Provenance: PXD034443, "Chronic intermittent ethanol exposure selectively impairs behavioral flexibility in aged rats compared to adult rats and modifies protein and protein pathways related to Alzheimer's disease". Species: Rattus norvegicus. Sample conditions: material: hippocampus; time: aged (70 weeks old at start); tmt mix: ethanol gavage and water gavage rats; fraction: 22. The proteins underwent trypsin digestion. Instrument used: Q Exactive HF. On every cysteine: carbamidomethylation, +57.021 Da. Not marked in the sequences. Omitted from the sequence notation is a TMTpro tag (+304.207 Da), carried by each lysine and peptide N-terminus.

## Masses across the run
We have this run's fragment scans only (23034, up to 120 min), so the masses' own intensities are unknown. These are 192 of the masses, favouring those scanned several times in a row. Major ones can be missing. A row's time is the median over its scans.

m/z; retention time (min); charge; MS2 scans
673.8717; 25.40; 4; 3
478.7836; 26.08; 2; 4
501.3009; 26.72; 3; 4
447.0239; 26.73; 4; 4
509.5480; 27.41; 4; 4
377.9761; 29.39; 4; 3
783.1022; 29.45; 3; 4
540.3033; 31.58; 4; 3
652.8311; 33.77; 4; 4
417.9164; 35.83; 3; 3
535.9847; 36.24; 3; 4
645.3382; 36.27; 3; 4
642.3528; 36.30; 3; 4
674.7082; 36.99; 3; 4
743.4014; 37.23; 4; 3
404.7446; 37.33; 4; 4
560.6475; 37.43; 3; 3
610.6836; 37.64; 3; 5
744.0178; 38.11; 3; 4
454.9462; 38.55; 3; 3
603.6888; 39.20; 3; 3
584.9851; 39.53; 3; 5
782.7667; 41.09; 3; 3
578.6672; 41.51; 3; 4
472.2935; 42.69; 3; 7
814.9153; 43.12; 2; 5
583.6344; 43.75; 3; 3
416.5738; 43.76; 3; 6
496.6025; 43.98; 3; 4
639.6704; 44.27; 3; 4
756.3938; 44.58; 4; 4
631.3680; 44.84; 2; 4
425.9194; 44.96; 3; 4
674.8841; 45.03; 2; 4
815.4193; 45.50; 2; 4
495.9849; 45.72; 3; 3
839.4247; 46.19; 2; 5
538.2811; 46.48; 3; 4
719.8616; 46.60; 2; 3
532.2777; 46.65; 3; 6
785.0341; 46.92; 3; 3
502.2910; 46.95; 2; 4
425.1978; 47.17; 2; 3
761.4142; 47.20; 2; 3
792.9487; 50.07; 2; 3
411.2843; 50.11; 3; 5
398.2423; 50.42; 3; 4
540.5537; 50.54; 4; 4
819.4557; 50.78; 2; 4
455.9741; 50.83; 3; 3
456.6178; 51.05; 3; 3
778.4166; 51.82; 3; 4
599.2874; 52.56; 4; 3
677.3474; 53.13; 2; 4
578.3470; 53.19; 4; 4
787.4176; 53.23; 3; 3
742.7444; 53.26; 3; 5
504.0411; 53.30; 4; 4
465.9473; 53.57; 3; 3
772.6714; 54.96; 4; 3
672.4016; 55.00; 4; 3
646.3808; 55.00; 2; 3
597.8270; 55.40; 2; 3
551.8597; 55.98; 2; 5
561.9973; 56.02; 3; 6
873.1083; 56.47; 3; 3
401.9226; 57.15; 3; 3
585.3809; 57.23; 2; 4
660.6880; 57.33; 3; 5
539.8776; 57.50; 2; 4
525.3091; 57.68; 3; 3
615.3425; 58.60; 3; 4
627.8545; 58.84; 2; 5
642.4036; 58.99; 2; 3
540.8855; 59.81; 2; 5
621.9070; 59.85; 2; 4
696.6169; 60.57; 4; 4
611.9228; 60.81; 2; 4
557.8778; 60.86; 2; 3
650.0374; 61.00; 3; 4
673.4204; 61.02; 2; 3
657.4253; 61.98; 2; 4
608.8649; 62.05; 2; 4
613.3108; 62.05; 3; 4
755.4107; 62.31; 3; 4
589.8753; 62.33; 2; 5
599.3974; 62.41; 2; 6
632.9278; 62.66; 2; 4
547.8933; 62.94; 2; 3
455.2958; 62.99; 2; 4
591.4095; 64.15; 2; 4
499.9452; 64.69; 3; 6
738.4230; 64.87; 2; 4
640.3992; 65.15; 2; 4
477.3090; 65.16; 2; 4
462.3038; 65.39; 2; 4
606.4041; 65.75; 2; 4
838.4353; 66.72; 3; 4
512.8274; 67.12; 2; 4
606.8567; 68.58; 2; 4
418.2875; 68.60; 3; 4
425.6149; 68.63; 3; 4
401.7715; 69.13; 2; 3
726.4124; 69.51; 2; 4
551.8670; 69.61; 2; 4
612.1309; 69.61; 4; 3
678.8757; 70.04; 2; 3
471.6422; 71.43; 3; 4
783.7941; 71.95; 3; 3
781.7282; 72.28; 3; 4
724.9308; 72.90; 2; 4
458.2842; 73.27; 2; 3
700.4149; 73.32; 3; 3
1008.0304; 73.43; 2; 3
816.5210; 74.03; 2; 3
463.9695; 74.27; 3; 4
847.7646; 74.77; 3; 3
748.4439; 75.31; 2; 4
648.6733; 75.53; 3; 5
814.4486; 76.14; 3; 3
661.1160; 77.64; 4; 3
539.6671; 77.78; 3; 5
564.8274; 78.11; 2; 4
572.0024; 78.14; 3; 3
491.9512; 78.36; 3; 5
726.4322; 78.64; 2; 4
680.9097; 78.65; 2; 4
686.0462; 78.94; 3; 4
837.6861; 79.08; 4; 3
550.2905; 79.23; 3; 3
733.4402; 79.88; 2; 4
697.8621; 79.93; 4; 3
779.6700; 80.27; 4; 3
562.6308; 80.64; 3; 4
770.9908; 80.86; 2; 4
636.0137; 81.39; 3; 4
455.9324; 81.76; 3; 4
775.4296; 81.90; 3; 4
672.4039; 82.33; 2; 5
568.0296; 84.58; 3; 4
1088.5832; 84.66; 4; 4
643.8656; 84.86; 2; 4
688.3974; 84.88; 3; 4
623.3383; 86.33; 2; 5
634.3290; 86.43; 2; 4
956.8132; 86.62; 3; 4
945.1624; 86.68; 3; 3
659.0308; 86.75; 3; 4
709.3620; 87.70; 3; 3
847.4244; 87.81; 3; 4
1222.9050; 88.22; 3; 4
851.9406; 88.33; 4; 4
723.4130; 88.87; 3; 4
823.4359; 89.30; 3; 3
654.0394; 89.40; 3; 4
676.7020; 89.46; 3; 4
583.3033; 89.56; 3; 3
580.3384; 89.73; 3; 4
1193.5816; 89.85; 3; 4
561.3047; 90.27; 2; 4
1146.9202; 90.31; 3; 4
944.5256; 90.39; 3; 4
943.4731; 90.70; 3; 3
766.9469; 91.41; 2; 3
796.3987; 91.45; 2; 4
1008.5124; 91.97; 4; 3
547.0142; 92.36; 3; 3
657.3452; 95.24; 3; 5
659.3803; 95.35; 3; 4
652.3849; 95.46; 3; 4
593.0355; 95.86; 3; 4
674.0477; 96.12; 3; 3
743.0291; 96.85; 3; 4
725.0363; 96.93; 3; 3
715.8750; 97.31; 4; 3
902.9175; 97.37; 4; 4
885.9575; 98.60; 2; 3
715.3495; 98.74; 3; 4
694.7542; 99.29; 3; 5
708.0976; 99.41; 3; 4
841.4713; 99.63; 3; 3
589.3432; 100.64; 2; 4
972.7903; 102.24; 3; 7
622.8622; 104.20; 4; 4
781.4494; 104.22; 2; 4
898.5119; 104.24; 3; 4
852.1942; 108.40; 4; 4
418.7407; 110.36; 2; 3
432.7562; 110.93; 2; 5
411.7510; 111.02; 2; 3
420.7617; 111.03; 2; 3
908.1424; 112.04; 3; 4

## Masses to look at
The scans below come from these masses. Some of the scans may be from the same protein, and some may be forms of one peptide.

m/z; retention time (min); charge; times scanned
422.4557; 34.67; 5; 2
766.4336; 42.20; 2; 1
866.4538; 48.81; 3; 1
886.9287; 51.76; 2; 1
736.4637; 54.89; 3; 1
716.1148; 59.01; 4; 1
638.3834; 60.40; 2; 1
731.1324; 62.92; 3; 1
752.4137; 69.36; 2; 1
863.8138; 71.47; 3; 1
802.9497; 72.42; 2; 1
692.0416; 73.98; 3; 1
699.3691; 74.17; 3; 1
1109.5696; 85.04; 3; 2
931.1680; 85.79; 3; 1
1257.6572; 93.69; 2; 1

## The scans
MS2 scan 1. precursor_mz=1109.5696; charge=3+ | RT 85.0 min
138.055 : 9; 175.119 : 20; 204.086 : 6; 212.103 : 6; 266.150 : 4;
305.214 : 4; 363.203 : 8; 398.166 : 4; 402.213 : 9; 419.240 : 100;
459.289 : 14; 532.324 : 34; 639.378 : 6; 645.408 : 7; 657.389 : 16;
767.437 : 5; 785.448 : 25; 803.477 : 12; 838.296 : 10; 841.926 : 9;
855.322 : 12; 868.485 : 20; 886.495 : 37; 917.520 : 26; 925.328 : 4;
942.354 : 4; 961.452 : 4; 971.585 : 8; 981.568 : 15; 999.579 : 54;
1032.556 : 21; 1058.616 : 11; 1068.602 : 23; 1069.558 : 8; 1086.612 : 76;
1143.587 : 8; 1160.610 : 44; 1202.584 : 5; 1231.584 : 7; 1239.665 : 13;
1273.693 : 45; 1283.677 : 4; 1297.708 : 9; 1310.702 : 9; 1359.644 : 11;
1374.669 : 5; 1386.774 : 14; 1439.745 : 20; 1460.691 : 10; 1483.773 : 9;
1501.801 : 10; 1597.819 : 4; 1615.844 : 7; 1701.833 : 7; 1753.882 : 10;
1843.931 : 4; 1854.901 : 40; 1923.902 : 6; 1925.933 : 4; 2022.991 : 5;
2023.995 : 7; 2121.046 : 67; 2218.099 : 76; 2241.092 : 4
Likeliest peptide: PGPTQTLSPNGENNNDIIQDNGTIIPFR (prob. 0.98)
Source protein: Microtubule-associated protein RP/EB family member 2 (Mapre2, Q3B8Q0)
Interpreted peaks:
y1: 175.12
y3: 419.24
y4: 532.32
y5: 645.41
y7: 803.48
y8: 917.52
y9: 1032.56
y10: 1160.61
y11: 1273.69
y12: 1386.77
y13: 1501.80
y14: 1615.84
y16: 1843.93
y20: 2241.09
b2: 459.29
b4: 657.39
b5: 785.45
b6: 886.50
b7: 999.58
b8: 1086.61
b10: 1297.71
b12: 1483.77
b13: 1597.82
y3-NH3: 402.21
y10-NH3: 1143.59
b4-H2O: 639.38
b5-H2O: 767.44
b6-H2O: 868.49
b7-H2O: 981.57
b8-H2O: 1068.60
b16-NH3: 1923.90
a7: 971.59
a8: 1058.62
int. PN: 212.10
int. PNGE: 398.17
whole tag: 305.21

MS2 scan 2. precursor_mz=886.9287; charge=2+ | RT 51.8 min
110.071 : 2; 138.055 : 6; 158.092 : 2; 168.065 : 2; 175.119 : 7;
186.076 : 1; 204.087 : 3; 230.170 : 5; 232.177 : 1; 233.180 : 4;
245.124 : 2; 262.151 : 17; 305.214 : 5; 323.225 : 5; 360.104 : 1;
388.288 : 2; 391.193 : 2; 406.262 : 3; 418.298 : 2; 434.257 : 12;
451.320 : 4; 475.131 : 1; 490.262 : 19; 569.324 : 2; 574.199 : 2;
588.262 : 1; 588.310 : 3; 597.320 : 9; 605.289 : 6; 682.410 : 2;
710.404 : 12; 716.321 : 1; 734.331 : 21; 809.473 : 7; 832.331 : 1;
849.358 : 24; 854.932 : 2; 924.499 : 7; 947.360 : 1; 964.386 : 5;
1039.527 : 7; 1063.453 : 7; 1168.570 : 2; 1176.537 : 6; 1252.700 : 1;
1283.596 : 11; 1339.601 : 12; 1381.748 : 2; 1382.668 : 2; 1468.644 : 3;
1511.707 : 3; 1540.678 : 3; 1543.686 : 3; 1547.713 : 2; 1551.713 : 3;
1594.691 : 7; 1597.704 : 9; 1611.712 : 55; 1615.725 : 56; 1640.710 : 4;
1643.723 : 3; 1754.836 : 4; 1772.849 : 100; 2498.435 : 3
Likeliest peptide: EYIVDDEDVESR (prob. 0.99)
Source protein: Regulating synaptic membrane exocytosis protein 2 (Rims2, Q9JIS1)
Interpreted peaks:
y1: 175.12
y2: 262.15
y3: 391.19
y4: 490.26
y5: 605.29
y6: 734.33
y7: 849.36
y8: 964.39
y9: 1063.45
y10: 1176.54
y11: 1339.60
b1: 434.26
b2: 597.32
b3: 710.40
b4: 809.47
b5: 924.50
b6: 1039.53
b7: 1168.57
b8: 1283.60
b9: 1382.67
b10: 1511.71
y1-NH3: 158.09
y2-NH3: 245.12
y5-NH3: 588.26
y6-H2O: 716.32
y7-NH3: 832.33
y8-NH3: 947.36
a1: 406.26
a2: 569.32
a3: 682.41
precursor: 1772.85
int. DDE: 360.10
int. DDED: 475.13
whole tag: 305.21

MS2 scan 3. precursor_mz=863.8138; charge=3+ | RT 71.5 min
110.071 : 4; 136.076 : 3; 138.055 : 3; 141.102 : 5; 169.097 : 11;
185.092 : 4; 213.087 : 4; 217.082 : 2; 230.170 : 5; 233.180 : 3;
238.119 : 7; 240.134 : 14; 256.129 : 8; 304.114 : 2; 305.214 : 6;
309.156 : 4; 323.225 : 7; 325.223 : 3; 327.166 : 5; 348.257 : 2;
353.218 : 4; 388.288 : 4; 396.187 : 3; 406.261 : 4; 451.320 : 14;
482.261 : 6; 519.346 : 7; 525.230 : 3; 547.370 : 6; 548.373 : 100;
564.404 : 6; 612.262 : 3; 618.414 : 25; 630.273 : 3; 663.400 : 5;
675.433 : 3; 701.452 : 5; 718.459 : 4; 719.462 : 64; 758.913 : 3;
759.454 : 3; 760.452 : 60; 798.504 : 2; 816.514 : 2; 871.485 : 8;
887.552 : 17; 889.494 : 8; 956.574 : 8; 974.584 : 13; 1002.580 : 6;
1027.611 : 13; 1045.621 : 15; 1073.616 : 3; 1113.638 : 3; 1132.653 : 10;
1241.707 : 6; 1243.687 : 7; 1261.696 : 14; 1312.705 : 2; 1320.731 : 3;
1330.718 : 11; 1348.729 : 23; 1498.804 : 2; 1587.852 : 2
Likeliest peptide: TLVTPASASESPAALEPDPK (prob. 0.99)
Source protein: Receptor expression-enhancing protein 6 (Reep6, Q5XI60)
Interpreted peaks:
y1: 451.32
y2: 548.37
y3: 663.40
y4: 760.45
y5: 889.49
y6: 1002.58
y7: 1073.62
y9: 1241.71
b1: 406.26
b2: 519.35
b3: 618.41
b4: 719.46
b5: 816.51
b6: 887.55
b7: 974.58
b8: 1045.62
b9: 1132.65
b10: 1261.70
b11: 1348.73
b14: 1587.85
y5-H2O: 871.49
b4-H2O: 701.45
b5-H2O: 798.50
b7-H2O: 956.57
b8-H2O: 1027.61
b10-H2O: 1243.69
b11-H2O: 1330.72
b13-H2O: 1498.80
a11: 1320.73
int. PA-CO: 141.10
int. PA: 169.10
int. SP: 185.09
int. PD: 213.09
int. SE: 217.08
int. PAS-H2O: 238.12
int. PAA: 240.13
int. PAS: 256.13
int. SES: 304.11
int. PASA: 327.17
int. PAAL: 353.22
int. PAALE: 482.26
whole tag: 305.21

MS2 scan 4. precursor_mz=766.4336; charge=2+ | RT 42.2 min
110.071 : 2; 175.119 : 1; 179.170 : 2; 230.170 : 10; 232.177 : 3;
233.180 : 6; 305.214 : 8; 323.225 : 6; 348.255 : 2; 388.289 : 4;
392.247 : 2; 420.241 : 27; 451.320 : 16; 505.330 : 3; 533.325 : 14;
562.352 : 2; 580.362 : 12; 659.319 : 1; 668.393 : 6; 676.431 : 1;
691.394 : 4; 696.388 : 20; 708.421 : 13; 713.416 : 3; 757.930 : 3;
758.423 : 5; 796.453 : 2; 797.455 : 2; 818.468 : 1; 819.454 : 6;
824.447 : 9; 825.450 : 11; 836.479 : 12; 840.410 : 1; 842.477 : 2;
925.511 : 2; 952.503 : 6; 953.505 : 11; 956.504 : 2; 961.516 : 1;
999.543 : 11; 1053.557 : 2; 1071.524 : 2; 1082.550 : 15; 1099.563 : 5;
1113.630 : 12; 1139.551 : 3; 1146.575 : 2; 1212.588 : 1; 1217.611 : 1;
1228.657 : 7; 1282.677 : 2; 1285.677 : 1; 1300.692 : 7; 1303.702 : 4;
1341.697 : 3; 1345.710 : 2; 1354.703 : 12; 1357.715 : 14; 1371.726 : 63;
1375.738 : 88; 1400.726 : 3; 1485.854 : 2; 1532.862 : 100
Likeliest peptide: DLYQQEK (prob. 0.90)
Source protein: Calcium-transporting ATPase type 2C member 1 (Atp2c1, Q64566)
Interpreted peaks:
y1: 451.32
y2: 580.36
y3: 708.42
y4: 836.48
y5: 999.54
b1: 420.24
b2: 533.33
b3: 696.39
b4: 824.45
b5: 952.50
y2-H2O: 562.35
y3-NH3: 691.39
y4-H2O: 818.47
y4-NH3: 819.45
a1: 392.25
a2: 505.33
a3: 668.39
a4: 796.45
whole tag: 305.21
a4 isotope: 797.46

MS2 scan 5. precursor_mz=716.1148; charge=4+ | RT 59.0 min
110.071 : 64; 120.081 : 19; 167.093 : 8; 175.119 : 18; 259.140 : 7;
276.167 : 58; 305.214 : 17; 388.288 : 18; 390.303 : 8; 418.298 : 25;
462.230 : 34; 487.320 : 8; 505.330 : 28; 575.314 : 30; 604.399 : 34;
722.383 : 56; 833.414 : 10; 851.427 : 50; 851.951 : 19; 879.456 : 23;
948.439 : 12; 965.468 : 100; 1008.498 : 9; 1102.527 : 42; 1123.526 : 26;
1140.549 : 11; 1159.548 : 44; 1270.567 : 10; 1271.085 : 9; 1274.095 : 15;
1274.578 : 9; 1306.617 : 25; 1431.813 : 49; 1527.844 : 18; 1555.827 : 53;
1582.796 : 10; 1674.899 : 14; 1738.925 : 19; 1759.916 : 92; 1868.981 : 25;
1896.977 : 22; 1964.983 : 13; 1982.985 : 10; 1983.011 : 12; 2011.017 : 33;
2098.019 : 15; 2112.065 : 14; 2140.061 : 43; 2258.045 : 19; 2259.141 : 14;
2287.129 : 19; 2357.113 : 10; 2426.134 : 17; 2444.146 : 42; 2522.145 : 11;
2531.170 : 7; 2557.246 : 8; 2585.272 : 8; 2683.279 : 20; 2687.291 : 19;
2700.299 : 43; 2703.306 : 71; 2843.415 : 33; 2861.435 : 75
Likeliest peptide: ISVCDEDKFGHNEFIGETR (prob. 0.99)
Source protein: Rabphilin-3A (Rph3a, P47709)
Interpreted peaks:
y1: 175.12
y2: 276.17
y4: 462.23
y5: 575.31
y6: 722.38
y7: 851.43
y8: 965.47
y9: 1102.53
y10: 1159.55
y11: 1306.62
y12: 1738.93
y14: 1982.99
y15: 2098.02
y16: 2258.05
y17: 2357.11
y18: 2444.15
b1: 418.30
b2: 505.33
b3: 604.40
b5: 879.46
b6: 1008.50
b7: 1123.53
b8: 1555.83
b9++: 851.95
b10: 1759.92
b11: 1896.98
b12: 2011.02
b13: 2140.06
b14: 2287.13
y2-NH3: 259.14
y7-H2O: 833.41
y8-NH3: 948.44
y14-H2O: 1964.98
y18-H2O: 2426.13
b2-H2O: 487.32
a1: 390.30
a11: 1868.98
a12: 1983.01
a13: 2112.07
a14: 2259.14
precursor: 2861.44
imm. H: 110.07
imm. F: 120.08
whole tag: 305.21

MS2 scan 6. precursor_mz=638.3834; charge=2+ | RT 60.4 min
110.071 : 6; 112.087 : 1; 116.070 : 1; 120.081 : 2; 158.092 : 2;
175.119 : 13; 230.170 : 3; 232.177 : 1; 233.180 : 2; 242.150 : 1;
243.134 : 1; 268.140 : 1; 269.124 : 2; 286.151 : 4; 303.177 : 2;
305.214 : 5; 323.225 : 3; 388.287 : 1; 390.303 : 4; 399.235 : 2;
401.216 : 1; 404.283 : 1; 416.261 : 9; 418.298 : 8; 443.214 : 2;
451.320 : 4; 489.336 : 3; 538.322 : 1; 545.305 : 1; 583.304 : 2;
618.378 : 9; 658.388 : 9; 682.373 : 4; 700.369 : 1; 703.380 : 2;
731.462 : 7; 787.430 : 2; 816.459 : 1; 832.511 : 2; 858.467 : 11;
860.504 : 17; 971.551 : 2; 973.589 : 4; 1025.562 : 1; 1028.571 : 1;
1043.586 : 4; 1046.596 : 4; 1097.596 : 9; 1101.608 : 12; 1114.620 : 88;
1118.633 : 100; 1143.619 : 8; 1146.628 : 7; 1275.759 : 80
Likeliest peptide: IAELEIQR (prob. 0.50); or IAELELQR (prob. 0.50)
These differ only by I and L, which have the same mass.
Source protein: Ecotropic viral integration site 5-like (Evi5l, A0A0G2K1A4)
Interpreted peaks (best match):
y1: 175.12
y2: 303.18
y3: 416.26
y4: 545.31
y5: 658.39
y6: 787.43
y7: 858.47
b1: 418.30
b2: 489.34
b3: 618.38
b4: 731.46
b5: 860.50
b6: 973.59
y1-NH3: 158.09
y2-NH3: 286.15
y3-NH3: 399.24
a1: 390.30
a5: 832.51
precursor: 1275.76
int. AELE: 443.21
imm. R-NH3: 112.09
whole tag: 305.21

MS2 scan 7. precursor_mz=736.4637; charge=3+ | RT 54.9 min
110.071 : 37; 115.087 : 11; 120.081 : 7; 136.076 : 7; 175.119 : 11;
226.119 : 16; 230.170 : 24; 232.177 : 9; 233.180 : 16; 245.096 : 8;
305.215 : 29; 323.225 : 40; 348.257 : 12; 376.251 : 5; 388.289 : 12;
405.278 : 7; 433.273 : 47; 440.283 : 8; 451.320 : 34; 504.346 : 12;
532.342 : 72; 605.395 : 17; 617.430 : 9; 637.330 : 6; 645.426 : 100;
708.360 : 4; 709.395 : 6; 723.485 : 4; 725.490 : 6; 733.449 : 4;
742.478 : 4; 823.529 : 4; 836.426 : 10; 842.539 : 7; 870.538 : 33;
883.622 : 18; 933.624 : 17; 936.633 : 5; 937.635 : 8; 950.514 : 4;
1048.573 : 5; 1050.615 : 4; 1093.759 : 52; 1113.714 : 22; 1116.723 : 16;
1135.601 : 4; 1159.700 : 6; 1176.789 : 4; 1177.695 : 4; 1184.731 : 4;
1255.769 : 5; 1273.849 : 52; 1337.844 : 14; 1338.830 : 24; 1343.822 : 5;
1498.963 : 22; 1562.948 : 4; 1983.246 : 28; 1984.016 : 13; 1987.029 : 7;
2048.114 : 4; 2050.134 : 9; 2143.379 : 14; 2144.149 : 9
Likeliest peptide: QVLPQPM[Oxidation]PIKK (prob. 0.99)
Source protein: Rabphilin-3A (Rph3a, P47709)
Interpreted peaks:
y1: 451.32
y2: 883.62
y4: 1093.76
y6: 1337.84
y8: 1562.95
b1: 433.27
b2: 532.34
b3: 645.43
b4: 742.48
b5: 870.54
y5-CH4SO: 1176.79
y6-CH4SO: 1273.85
y8-CH4SO: 1498.96
a1: 405.28
a2: 504.35
a3: 617.43
a5: 842.54
int. PQ: 226.12
int. PM[Oxidation]: 245.10
whole tag: 305.22

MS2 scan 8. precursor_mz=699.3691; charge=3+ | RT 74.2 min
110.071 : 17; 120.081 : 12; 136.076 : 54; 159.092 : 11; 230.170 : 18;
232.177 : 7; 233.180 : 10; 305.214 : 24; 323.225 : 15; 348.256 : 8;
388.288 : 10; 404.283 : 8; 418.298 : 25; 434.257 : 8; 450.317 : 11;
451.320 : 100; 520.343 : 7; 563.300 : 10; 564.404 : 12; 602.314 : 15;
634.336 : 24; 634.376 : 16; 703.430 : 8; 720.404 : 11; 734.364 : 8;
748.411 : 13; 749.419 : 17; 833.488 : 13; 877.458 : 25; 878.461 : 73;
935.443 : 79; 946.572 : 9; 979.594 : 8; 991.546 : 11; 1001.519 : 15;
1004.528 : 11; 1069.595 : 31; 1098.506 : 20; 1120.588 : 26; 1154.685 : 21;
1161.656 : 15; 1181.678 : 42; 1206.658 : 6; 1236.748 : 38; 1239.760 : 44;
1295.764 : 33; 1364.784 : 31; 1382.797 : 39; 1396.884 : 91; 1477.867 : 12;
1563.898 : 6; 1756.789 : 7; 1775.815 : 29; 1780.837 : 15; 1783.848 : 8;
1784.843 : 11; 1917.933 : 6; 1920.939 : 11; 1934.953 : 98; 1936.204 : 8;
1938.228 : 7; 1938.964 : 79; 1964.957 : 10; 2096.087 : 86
Likeliest peptide: not identified

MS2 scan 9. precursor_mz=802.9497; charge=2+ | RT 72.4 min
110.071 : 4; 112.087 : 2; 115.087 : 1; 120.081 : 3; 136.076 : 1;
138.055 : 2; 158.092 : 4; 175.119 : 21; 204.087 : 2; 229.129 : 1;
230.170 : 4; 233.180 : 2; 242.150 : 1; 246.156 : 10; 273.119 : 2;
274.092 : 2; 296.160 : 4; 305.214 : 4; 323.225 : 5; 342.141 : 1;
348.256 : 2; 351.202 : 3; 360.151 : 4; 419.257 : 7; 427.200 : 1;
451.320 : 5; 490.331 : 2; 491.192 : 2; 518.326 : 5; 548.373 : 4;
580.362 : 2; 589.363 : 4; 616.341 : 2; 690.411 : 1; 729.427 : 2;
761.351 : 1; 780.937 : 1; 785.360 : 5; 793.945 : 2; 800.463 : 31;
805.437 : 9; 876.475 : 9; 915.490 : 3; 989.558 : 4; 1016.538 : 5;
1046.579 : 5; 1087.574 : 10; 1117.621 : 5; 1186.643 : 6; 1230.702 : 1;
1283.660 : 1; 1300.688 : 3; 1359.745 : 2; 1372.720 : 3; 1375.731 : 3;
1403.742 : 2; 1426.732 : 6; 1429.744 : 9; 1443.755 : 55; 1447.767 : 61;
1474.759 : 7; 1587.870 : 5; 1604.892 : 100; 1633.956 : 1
Likeliest peptide: NVATDALGALEAR (prob. 0.99)
Source protein: Receptor expression-enhancing protein 6 (Reep6, Q5XI60)
Interpreted peaks:
y1: 175.12
y2: 246.16
y6: 616.34
y7: 729.43
y8: 800.46
y9: 915.49
y10: 1016.54
y11: 1087.57
y12: 1186.64
b1: 419.26
b2: 518.33
b3: 589.36
b4: 690.41
b5: 805.44
b6: 876.48
b7: 989.56
b8: 1046.58
b9: 1117.62
b10: 1230.70
b11: 1359.75
y1-NH3: 158.09
y2-NH3: 229.13
a2: 490.33
precursor-H2O++: 793.95
precursor: 1604.89
int. ALG: 242.15
imm. R-NH3: 112.09
whole tag: 305.21

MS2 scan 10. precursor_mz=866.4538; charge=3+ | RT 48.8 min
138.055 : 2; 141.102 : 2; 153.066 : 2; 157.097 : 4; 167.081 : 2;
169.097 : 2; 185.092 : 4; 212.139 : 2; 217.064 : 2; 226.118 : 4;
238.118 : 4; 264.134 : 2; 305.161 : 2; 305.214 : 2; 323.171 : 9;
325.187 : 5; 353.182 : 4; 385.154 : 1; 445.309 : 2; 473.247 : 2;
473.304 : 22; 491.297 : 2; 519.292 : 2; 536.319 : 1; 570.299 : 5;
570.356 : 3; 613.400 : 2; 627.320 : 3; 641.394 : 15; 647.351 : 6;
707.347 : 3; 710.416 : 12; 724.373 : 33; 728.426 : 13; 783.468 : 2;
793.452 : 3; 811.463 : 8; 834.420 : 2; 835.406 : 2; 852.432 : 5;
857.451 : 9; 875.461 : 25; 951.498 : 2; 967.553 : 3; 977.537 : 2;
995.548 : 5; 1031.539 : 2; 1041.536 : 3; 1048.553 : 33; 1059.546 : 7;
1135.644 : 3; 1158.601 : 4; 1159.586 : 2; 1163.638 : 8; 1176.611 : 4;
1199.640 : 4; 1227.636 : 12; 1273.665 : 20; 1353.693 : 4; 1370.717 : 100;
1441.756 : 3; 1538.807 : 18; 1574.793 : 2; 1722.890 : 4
Likeliest peptide: PAPASM[Oxidation]PSPAPPQPVQPGPPGGSR (prob. 0.99)
Source protein: Rabphilin-3A (Rph3a, P47709)
Interpreted peaks:
y5: 473.25
y6: 570.30
y7: 627.32
y8: 724.37
y9: 852.43
y10: 951.50
y11: 1048.55
y12: 1176.61
y13: 1273.67
y14: 1370.72
y15: 1441.76
y16: 1538.81
y18: 1722.89
b2: 473.30
b3: 570.36
b4: 641.39
b5: 728.43
b6: 875.46
b8: 1059.55
b10: 1227.64
y7-H2O++: 305.16
y8-NH3: 707.35
y9-H2O: 834.42
y9-NH3: 835.41
y12-H2O: 1158.60
y12-NH3: 1159.59
y14-NH3: 1353.69
b5-H2O: 710.42
b6-CH4SO: 811.46
b6-H2O: 857.45
b8-CH4SO: 995.55
b8-H2O: 1041.54
b10-CH4SO: 1163.64
a2: 445.31
a4: 613.40
a10: 1199.64
int. AP-CO: 141.10
int. PS-CO: 157.10
int. PS-H2O: 167.08
int. AP: 169.10
int. PS: 185.09
int. PQ: 226.12
int. PPQ: 323.17
int. QPV: 325.19
int. PSPA: 353.18
int. PPQPV: 519.29
int. PPQPVQ: 647.35
whole tag: 305.21

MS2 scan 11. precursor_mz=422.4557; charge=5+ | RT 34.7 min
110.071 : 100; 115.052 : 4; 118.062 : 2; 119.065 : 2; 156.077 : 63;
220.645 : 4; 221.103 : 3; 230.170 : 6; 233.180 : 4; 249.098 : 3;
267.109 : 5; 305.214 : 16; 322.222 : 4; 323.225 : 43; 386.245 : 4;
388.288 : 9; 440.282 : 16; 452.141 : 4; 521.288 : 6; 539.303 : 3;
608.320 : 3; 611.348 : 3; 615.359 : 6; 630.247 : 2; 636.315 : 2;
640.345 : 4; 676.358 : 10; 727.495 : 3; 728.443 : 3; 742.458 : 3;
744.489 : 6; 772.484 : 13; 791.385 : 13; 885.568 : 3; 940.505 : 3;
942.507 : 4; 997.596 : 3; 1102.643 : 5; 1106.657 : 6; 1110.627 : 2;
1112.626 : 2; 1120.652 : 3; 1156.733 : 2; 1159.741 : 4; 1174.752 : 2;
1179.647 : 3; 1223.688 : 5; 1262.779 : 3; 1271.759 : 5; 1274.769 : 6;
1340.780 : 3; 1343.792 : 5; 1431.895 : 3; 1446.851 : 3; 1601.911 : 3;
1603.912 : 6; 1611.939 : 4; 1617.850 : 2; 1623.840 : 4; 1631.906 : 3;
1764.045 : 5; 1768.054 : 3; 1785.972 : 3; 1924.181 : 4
Likeliest peptide: unassigned

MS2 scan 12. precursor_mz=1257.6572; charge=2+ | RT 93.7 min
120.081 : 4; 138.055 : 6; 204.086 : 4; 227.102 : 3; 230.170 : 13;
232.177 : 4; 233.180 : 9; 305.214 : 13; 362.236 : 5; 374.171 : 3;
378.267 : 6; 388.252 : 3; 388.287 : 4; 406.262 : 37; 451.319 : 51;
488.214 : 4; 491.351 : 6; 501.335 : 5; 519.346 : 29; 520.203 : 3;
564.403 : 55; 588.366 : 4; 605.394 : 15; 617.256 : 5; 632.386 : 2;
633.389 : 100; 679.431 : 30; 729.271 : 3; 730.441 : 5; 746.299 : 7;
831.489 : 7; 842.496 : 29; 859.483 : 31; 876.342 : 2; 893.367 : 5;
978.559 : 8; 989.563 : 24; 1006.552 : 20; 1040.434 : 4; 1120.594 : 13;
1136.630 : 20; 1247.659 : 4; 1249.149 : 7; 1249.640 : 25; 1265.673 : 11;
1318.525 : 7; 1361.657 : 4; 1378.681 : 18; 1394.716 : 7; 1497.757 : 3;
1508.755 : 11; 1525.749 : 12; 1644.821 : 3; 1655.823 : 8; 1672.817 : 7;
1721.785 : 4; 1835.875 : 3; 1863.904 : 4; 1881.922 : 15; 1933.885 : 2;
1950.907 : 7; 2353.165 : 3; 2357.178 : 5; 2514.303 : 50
Likeliest peptide: TLNPEFNEEFFYDIK (prob. 0.99)
Source protein: Rabphilin-3A (Rph3a, P47709)
Interpreted peaks:
y1: 451.32
y2: 564.40
y3: 679.43
y4: 842.50
y5: 989.56
y6: 1136.63
y7: 1265.67
y8: 1394.72
y9: 1508.76
y10: 1655.82
y12: 1881.92
b1: 406.26
b2: 519.35
b3: 633.39
b4: 730.44
b5: 859.48
b6: 1006.55
b7: 1120.59
b8: 1249.64
b9: 1378.68
b10: 1525.75
b11: 1672.82
b12: 1835.88
b13: 1950.91
y7-H2O: 1247.66
y12-H2O: 1863.90
b2-H2O: 501.34
b9-NH3: 1361.66
b13-NH3: 1933.89
a1: 378.27
a2: 491.35
a3: 605.39
a5: 831.49
a6: 978.56
a10: 1497.76
a11: 1644.82
precursor-NH3++: 1249.15
precursor: 2514.30
int. PE: 227.10
int. PEF: 374.17
int. NPEF: 488.21
int. EFNE: 520.20
int. PEFNE: 617.26
int. PEFNEE: 746.30
imm. F: 120.08
whole tag: 305.21

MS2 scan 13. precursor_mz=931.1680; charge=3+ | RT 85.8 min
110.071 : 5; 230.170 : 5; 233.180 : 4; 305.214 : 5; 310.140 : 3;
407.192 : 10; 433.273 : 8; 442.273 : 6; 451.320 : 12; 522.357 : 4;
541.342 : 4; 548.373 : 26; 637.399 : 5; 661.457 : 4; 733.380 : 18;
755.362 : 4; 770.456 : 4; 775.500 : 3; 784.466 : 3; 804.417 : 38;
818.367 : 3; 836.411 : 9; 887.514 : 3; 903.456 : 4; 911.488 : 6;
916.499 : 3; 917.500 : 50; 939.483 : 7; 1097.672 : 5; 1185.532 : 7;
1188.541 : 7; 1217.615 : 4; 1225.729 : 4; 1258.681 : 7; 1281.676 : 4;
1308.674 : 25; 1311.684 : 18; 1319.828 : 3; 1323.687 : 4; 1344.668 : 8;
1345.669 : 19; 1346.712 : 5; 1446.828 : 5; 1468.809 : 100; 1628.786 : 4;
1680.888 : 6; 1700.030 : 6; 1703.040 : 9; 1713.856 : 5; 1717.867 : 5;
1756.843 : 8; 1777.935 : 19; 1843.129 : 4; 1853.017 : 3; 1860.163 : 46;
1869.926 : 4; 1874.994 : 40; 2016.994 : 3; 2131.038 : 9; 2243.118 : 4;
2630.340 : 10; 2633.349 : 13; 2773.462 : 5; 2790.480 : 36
Likeliest peptide: QGQDAIPPPDPGEQIFNLPK with a sodium ion in place of a proton (+21.982 Da) (unlocalised) (prob. 0.90)
Source protein: Microtubule-associated protein RP/EB family member 2 (Mapre2, Q3B8Q0)
Interpreted peaks:
y1: 451.32
y2: 548.37
y3: 661.46
y4: 775.50
y10: 1468.81
y12: 1680.89
y13: 1777.94
y14: 1874.99
b1: 433.27
b4: 733.38
b5: 804.42
b6: 917.50
b10: 1323.69
b13: 1628.79
b14: 1756.84
b15: 1869.93
b16: 2016.99
b17: 2131.04
int. PPD: 310.14
int. PPPD: 407.19
whole tag: 305.21

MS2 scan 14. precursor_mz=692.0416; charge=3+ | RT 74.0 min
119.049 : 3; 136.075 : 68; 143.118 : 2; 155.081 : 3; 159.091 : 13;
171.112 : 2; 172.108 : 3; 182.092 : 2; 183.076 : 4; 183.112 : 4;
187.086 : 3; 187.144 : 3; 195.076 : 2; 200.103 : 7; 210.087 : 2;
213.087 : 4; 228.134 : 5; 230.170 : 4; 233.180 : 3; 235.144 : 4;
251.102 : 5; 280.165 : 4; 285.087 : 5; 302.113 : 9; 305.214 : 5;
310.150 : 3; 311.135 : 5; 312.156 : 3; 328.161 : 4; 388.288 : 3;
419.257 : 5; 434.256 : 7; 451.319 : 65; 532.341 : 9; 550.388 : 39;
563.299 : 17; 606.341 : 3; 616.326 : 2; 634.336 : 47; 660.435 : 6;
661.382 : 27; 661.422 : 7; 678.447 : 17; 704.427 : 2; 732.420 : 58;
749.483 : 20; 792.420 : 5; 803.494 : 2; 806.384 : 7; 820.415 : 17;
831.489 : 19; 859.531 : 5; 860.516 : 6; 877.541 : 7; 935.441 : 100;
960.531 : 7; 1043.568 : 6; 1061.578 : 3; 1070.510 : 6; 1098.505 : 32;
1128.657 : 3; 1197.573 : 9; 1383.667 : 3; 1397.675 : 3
Likeliest peptide: EEAWDYVQAQVK (prob. 0.99)
Source protein: CD82 antigen (Cd82, O70352)
Interpreted peaks:
y1: 451.32
y2: 550.39
y3: 678.45
y4: 749.48
y5: 877.54
b1: 434.26
b2: 563.30
b3: 634.34
b4: 820.42
b5: 935.44
b6: 1098.51
b7: 1197.57
y3-H2O: 660.44
y3-NH3: 661.42
y5-NH3: 860.52
b3-H2O: 616.33
a3: 606.34
a4: 792.42
a6: 1070.51
int. QA-CO: 172.11
int. QA: 200.10
int. VQ: 228.13
int. WD: 302.11
int. QAQ: 328.16
imm. Y: 136.08
imm. W: 159.09
whole tag: 305.21

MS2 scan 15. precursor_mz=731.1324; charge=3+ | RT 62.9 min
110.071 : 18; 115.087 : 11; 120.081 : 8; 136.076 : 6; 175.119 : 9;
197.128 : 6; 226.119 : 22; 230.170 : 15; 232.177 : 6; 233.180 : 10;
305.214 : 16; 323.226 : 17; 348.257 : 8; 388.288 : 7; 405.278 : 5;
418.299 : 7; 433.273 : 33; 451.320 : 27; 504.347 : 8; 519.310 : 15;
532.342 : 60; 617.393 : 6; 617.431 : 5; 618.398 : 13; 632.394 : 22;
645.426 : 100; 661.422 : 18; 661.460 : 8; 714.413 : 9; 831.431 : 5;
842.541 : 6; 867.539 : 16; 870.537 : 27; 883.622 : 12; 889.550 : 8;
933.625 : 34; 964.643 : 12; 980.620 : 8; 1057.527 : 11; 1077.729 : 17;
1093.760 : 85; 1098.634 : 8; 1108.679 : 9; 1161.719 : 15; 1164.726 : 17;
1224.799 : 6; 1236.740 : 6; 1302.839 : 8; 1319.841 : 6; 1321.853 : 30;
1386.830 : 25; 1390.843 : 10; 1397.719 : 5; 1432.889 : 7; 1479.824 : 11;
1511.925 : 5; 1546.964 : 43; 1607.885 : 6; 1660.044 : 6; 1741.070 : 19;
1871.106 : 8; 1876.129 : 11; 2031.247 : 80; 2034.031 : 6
Against scan 7, this peptide measures about 15.99 Da lighter. Recurring here: scan 7's b1, b2, b3, b5, y1, y2 and y4. Moved by the same mass: that scan's y6 to 1321.85, y8 to 1546.96.
Likeliest peptide: QVLPQPMPIKK (prob. 0.99)
Source protein: Rabphilin-3A (Rph3a, P47709)
Interpreted peaks:
y1: 451.32
y2: 883.62
y4: 1093.76
y5: 1224.80
y6: 1321.85
y8: 1546.96
y9: 1660.04
b1: 433.27
b2: 532.34
b3: 645.43
b5: 870.54
b7: 1098.63
b10: 1741.07
y7-NH3: 1432.89
a1: 405.28
a2: 504.35
a3: 617.43
a5: 842.54
int. PQ: 226.12
whole tag: 305.21

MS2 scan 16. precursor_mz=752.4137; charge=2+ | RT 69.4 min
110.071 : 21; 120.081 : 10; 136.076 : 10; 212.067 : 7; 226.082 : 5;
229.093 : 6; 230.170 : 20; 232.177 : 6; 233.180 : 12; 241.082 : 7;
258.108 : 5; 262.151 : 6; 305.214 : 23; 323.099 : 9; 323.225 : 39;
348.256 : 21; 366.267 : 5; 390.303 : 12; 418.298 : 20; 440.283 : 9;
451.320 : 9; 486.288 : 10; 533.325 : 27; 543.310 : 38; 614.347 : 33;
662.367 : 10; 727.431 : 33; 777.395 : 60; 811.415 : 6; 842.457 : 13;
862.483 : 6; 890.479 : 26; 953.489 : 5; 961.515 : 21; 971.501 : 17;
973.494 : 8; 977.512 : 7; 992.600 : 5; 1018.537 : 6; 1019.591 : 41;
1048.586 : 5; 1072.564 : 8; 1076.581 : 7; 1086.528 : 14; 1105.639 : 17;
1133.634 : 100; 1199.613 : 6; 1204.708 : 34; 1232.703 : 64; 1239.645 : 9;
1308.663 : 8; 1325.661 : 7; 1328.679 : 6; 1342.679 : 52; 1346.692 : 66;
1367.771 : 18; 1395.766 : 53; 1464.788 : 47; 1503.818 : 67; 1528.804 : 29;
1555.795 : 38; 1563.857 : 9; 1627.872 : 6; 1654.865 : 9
Likeliest peptide: IDEEFDK (prob. 0.90)
Source protein: Myocyte enhancer factor 2D (Mef2d, A0A8I6GLN1)
Interpreted peaks:
y1: 451.32
y4: 842.46
y5: 971.50
y6: 1086.53
b1: 418.30
b2: 533.33
b3: 662.37
y5-H2O: 953.49
a1: 390.30
precursor: 1503.82
imm. F: 120.08
whole tag: 305.21

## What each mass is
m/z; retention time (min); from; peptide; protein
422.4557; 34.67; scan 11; unassigned; -
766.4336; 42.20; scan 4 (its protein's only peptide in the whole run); DLYQQEK; Atp2c1 (rests on one peptide)
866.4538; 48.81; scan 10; PAPASM[Oxidation]PSPAPPQPVQPGPPGGSR; Rph3a
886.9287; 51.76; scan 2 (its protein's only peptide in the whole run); EYIVDDEDVESR; Rims2 (rests on one peptide)
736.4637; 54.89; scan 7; QVLPQPM[Oxidation]PIKK; Rph3a
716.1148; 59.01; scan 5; ISVCDEDKFGHNEFIGETR; Rph3a
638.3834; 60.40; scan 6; IAELEIQR (I or L uncertain); Evi5l
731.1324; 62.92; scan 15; QVLPQPMPIKK; Rph3a
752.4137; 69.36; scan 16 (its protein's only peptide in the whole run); IDEEFDK; Mef2d (rests on one peptide)
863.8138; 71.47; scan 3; TLVTPASASESPAALEPDPK; Reep6
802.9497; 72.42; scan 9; NVATDALGALEAR; Reep6
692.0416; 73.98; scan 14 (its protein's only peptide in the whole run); EEAWDYVQAQVK; Cd82 (rests on one peptide)
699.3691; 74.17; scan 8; unassigned; -
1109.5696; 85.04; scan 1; PGPTQTLSPNGENNNDIIQDNGTIIPFR; Mapre2
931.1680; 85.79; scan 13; QGQDAIPPPDPGEQIFNLPK and a sodium ion in place of a proton (+21.982 Da), position not fixed by the fragments; Mapre2
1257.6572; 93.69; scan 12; TLNPEFNEEFFYDIK; Rph3a

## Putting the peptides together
- Scans 1 and 13: 2 peptides of Microtubule-associated protein RP/EB family member 2 (Mapre2, Q3B8Q0). These scans cover residues 2-29 and 173-192 of its 326 residues.
- Scans 3 and 9: 2 peptides of Receptor expression-enhancing protein 6 (Reep6, Q5XI60). These scans cover residues 16-28 and 182-201 of its 211 residues.
- Scans 5, 7, 10, 12 and 15: 4 peptides of Rabphilin-3A (Rph3a, P47709). These scans cover residues 161-171, 280-303, 470-488 and 602-616 of its 684 residues.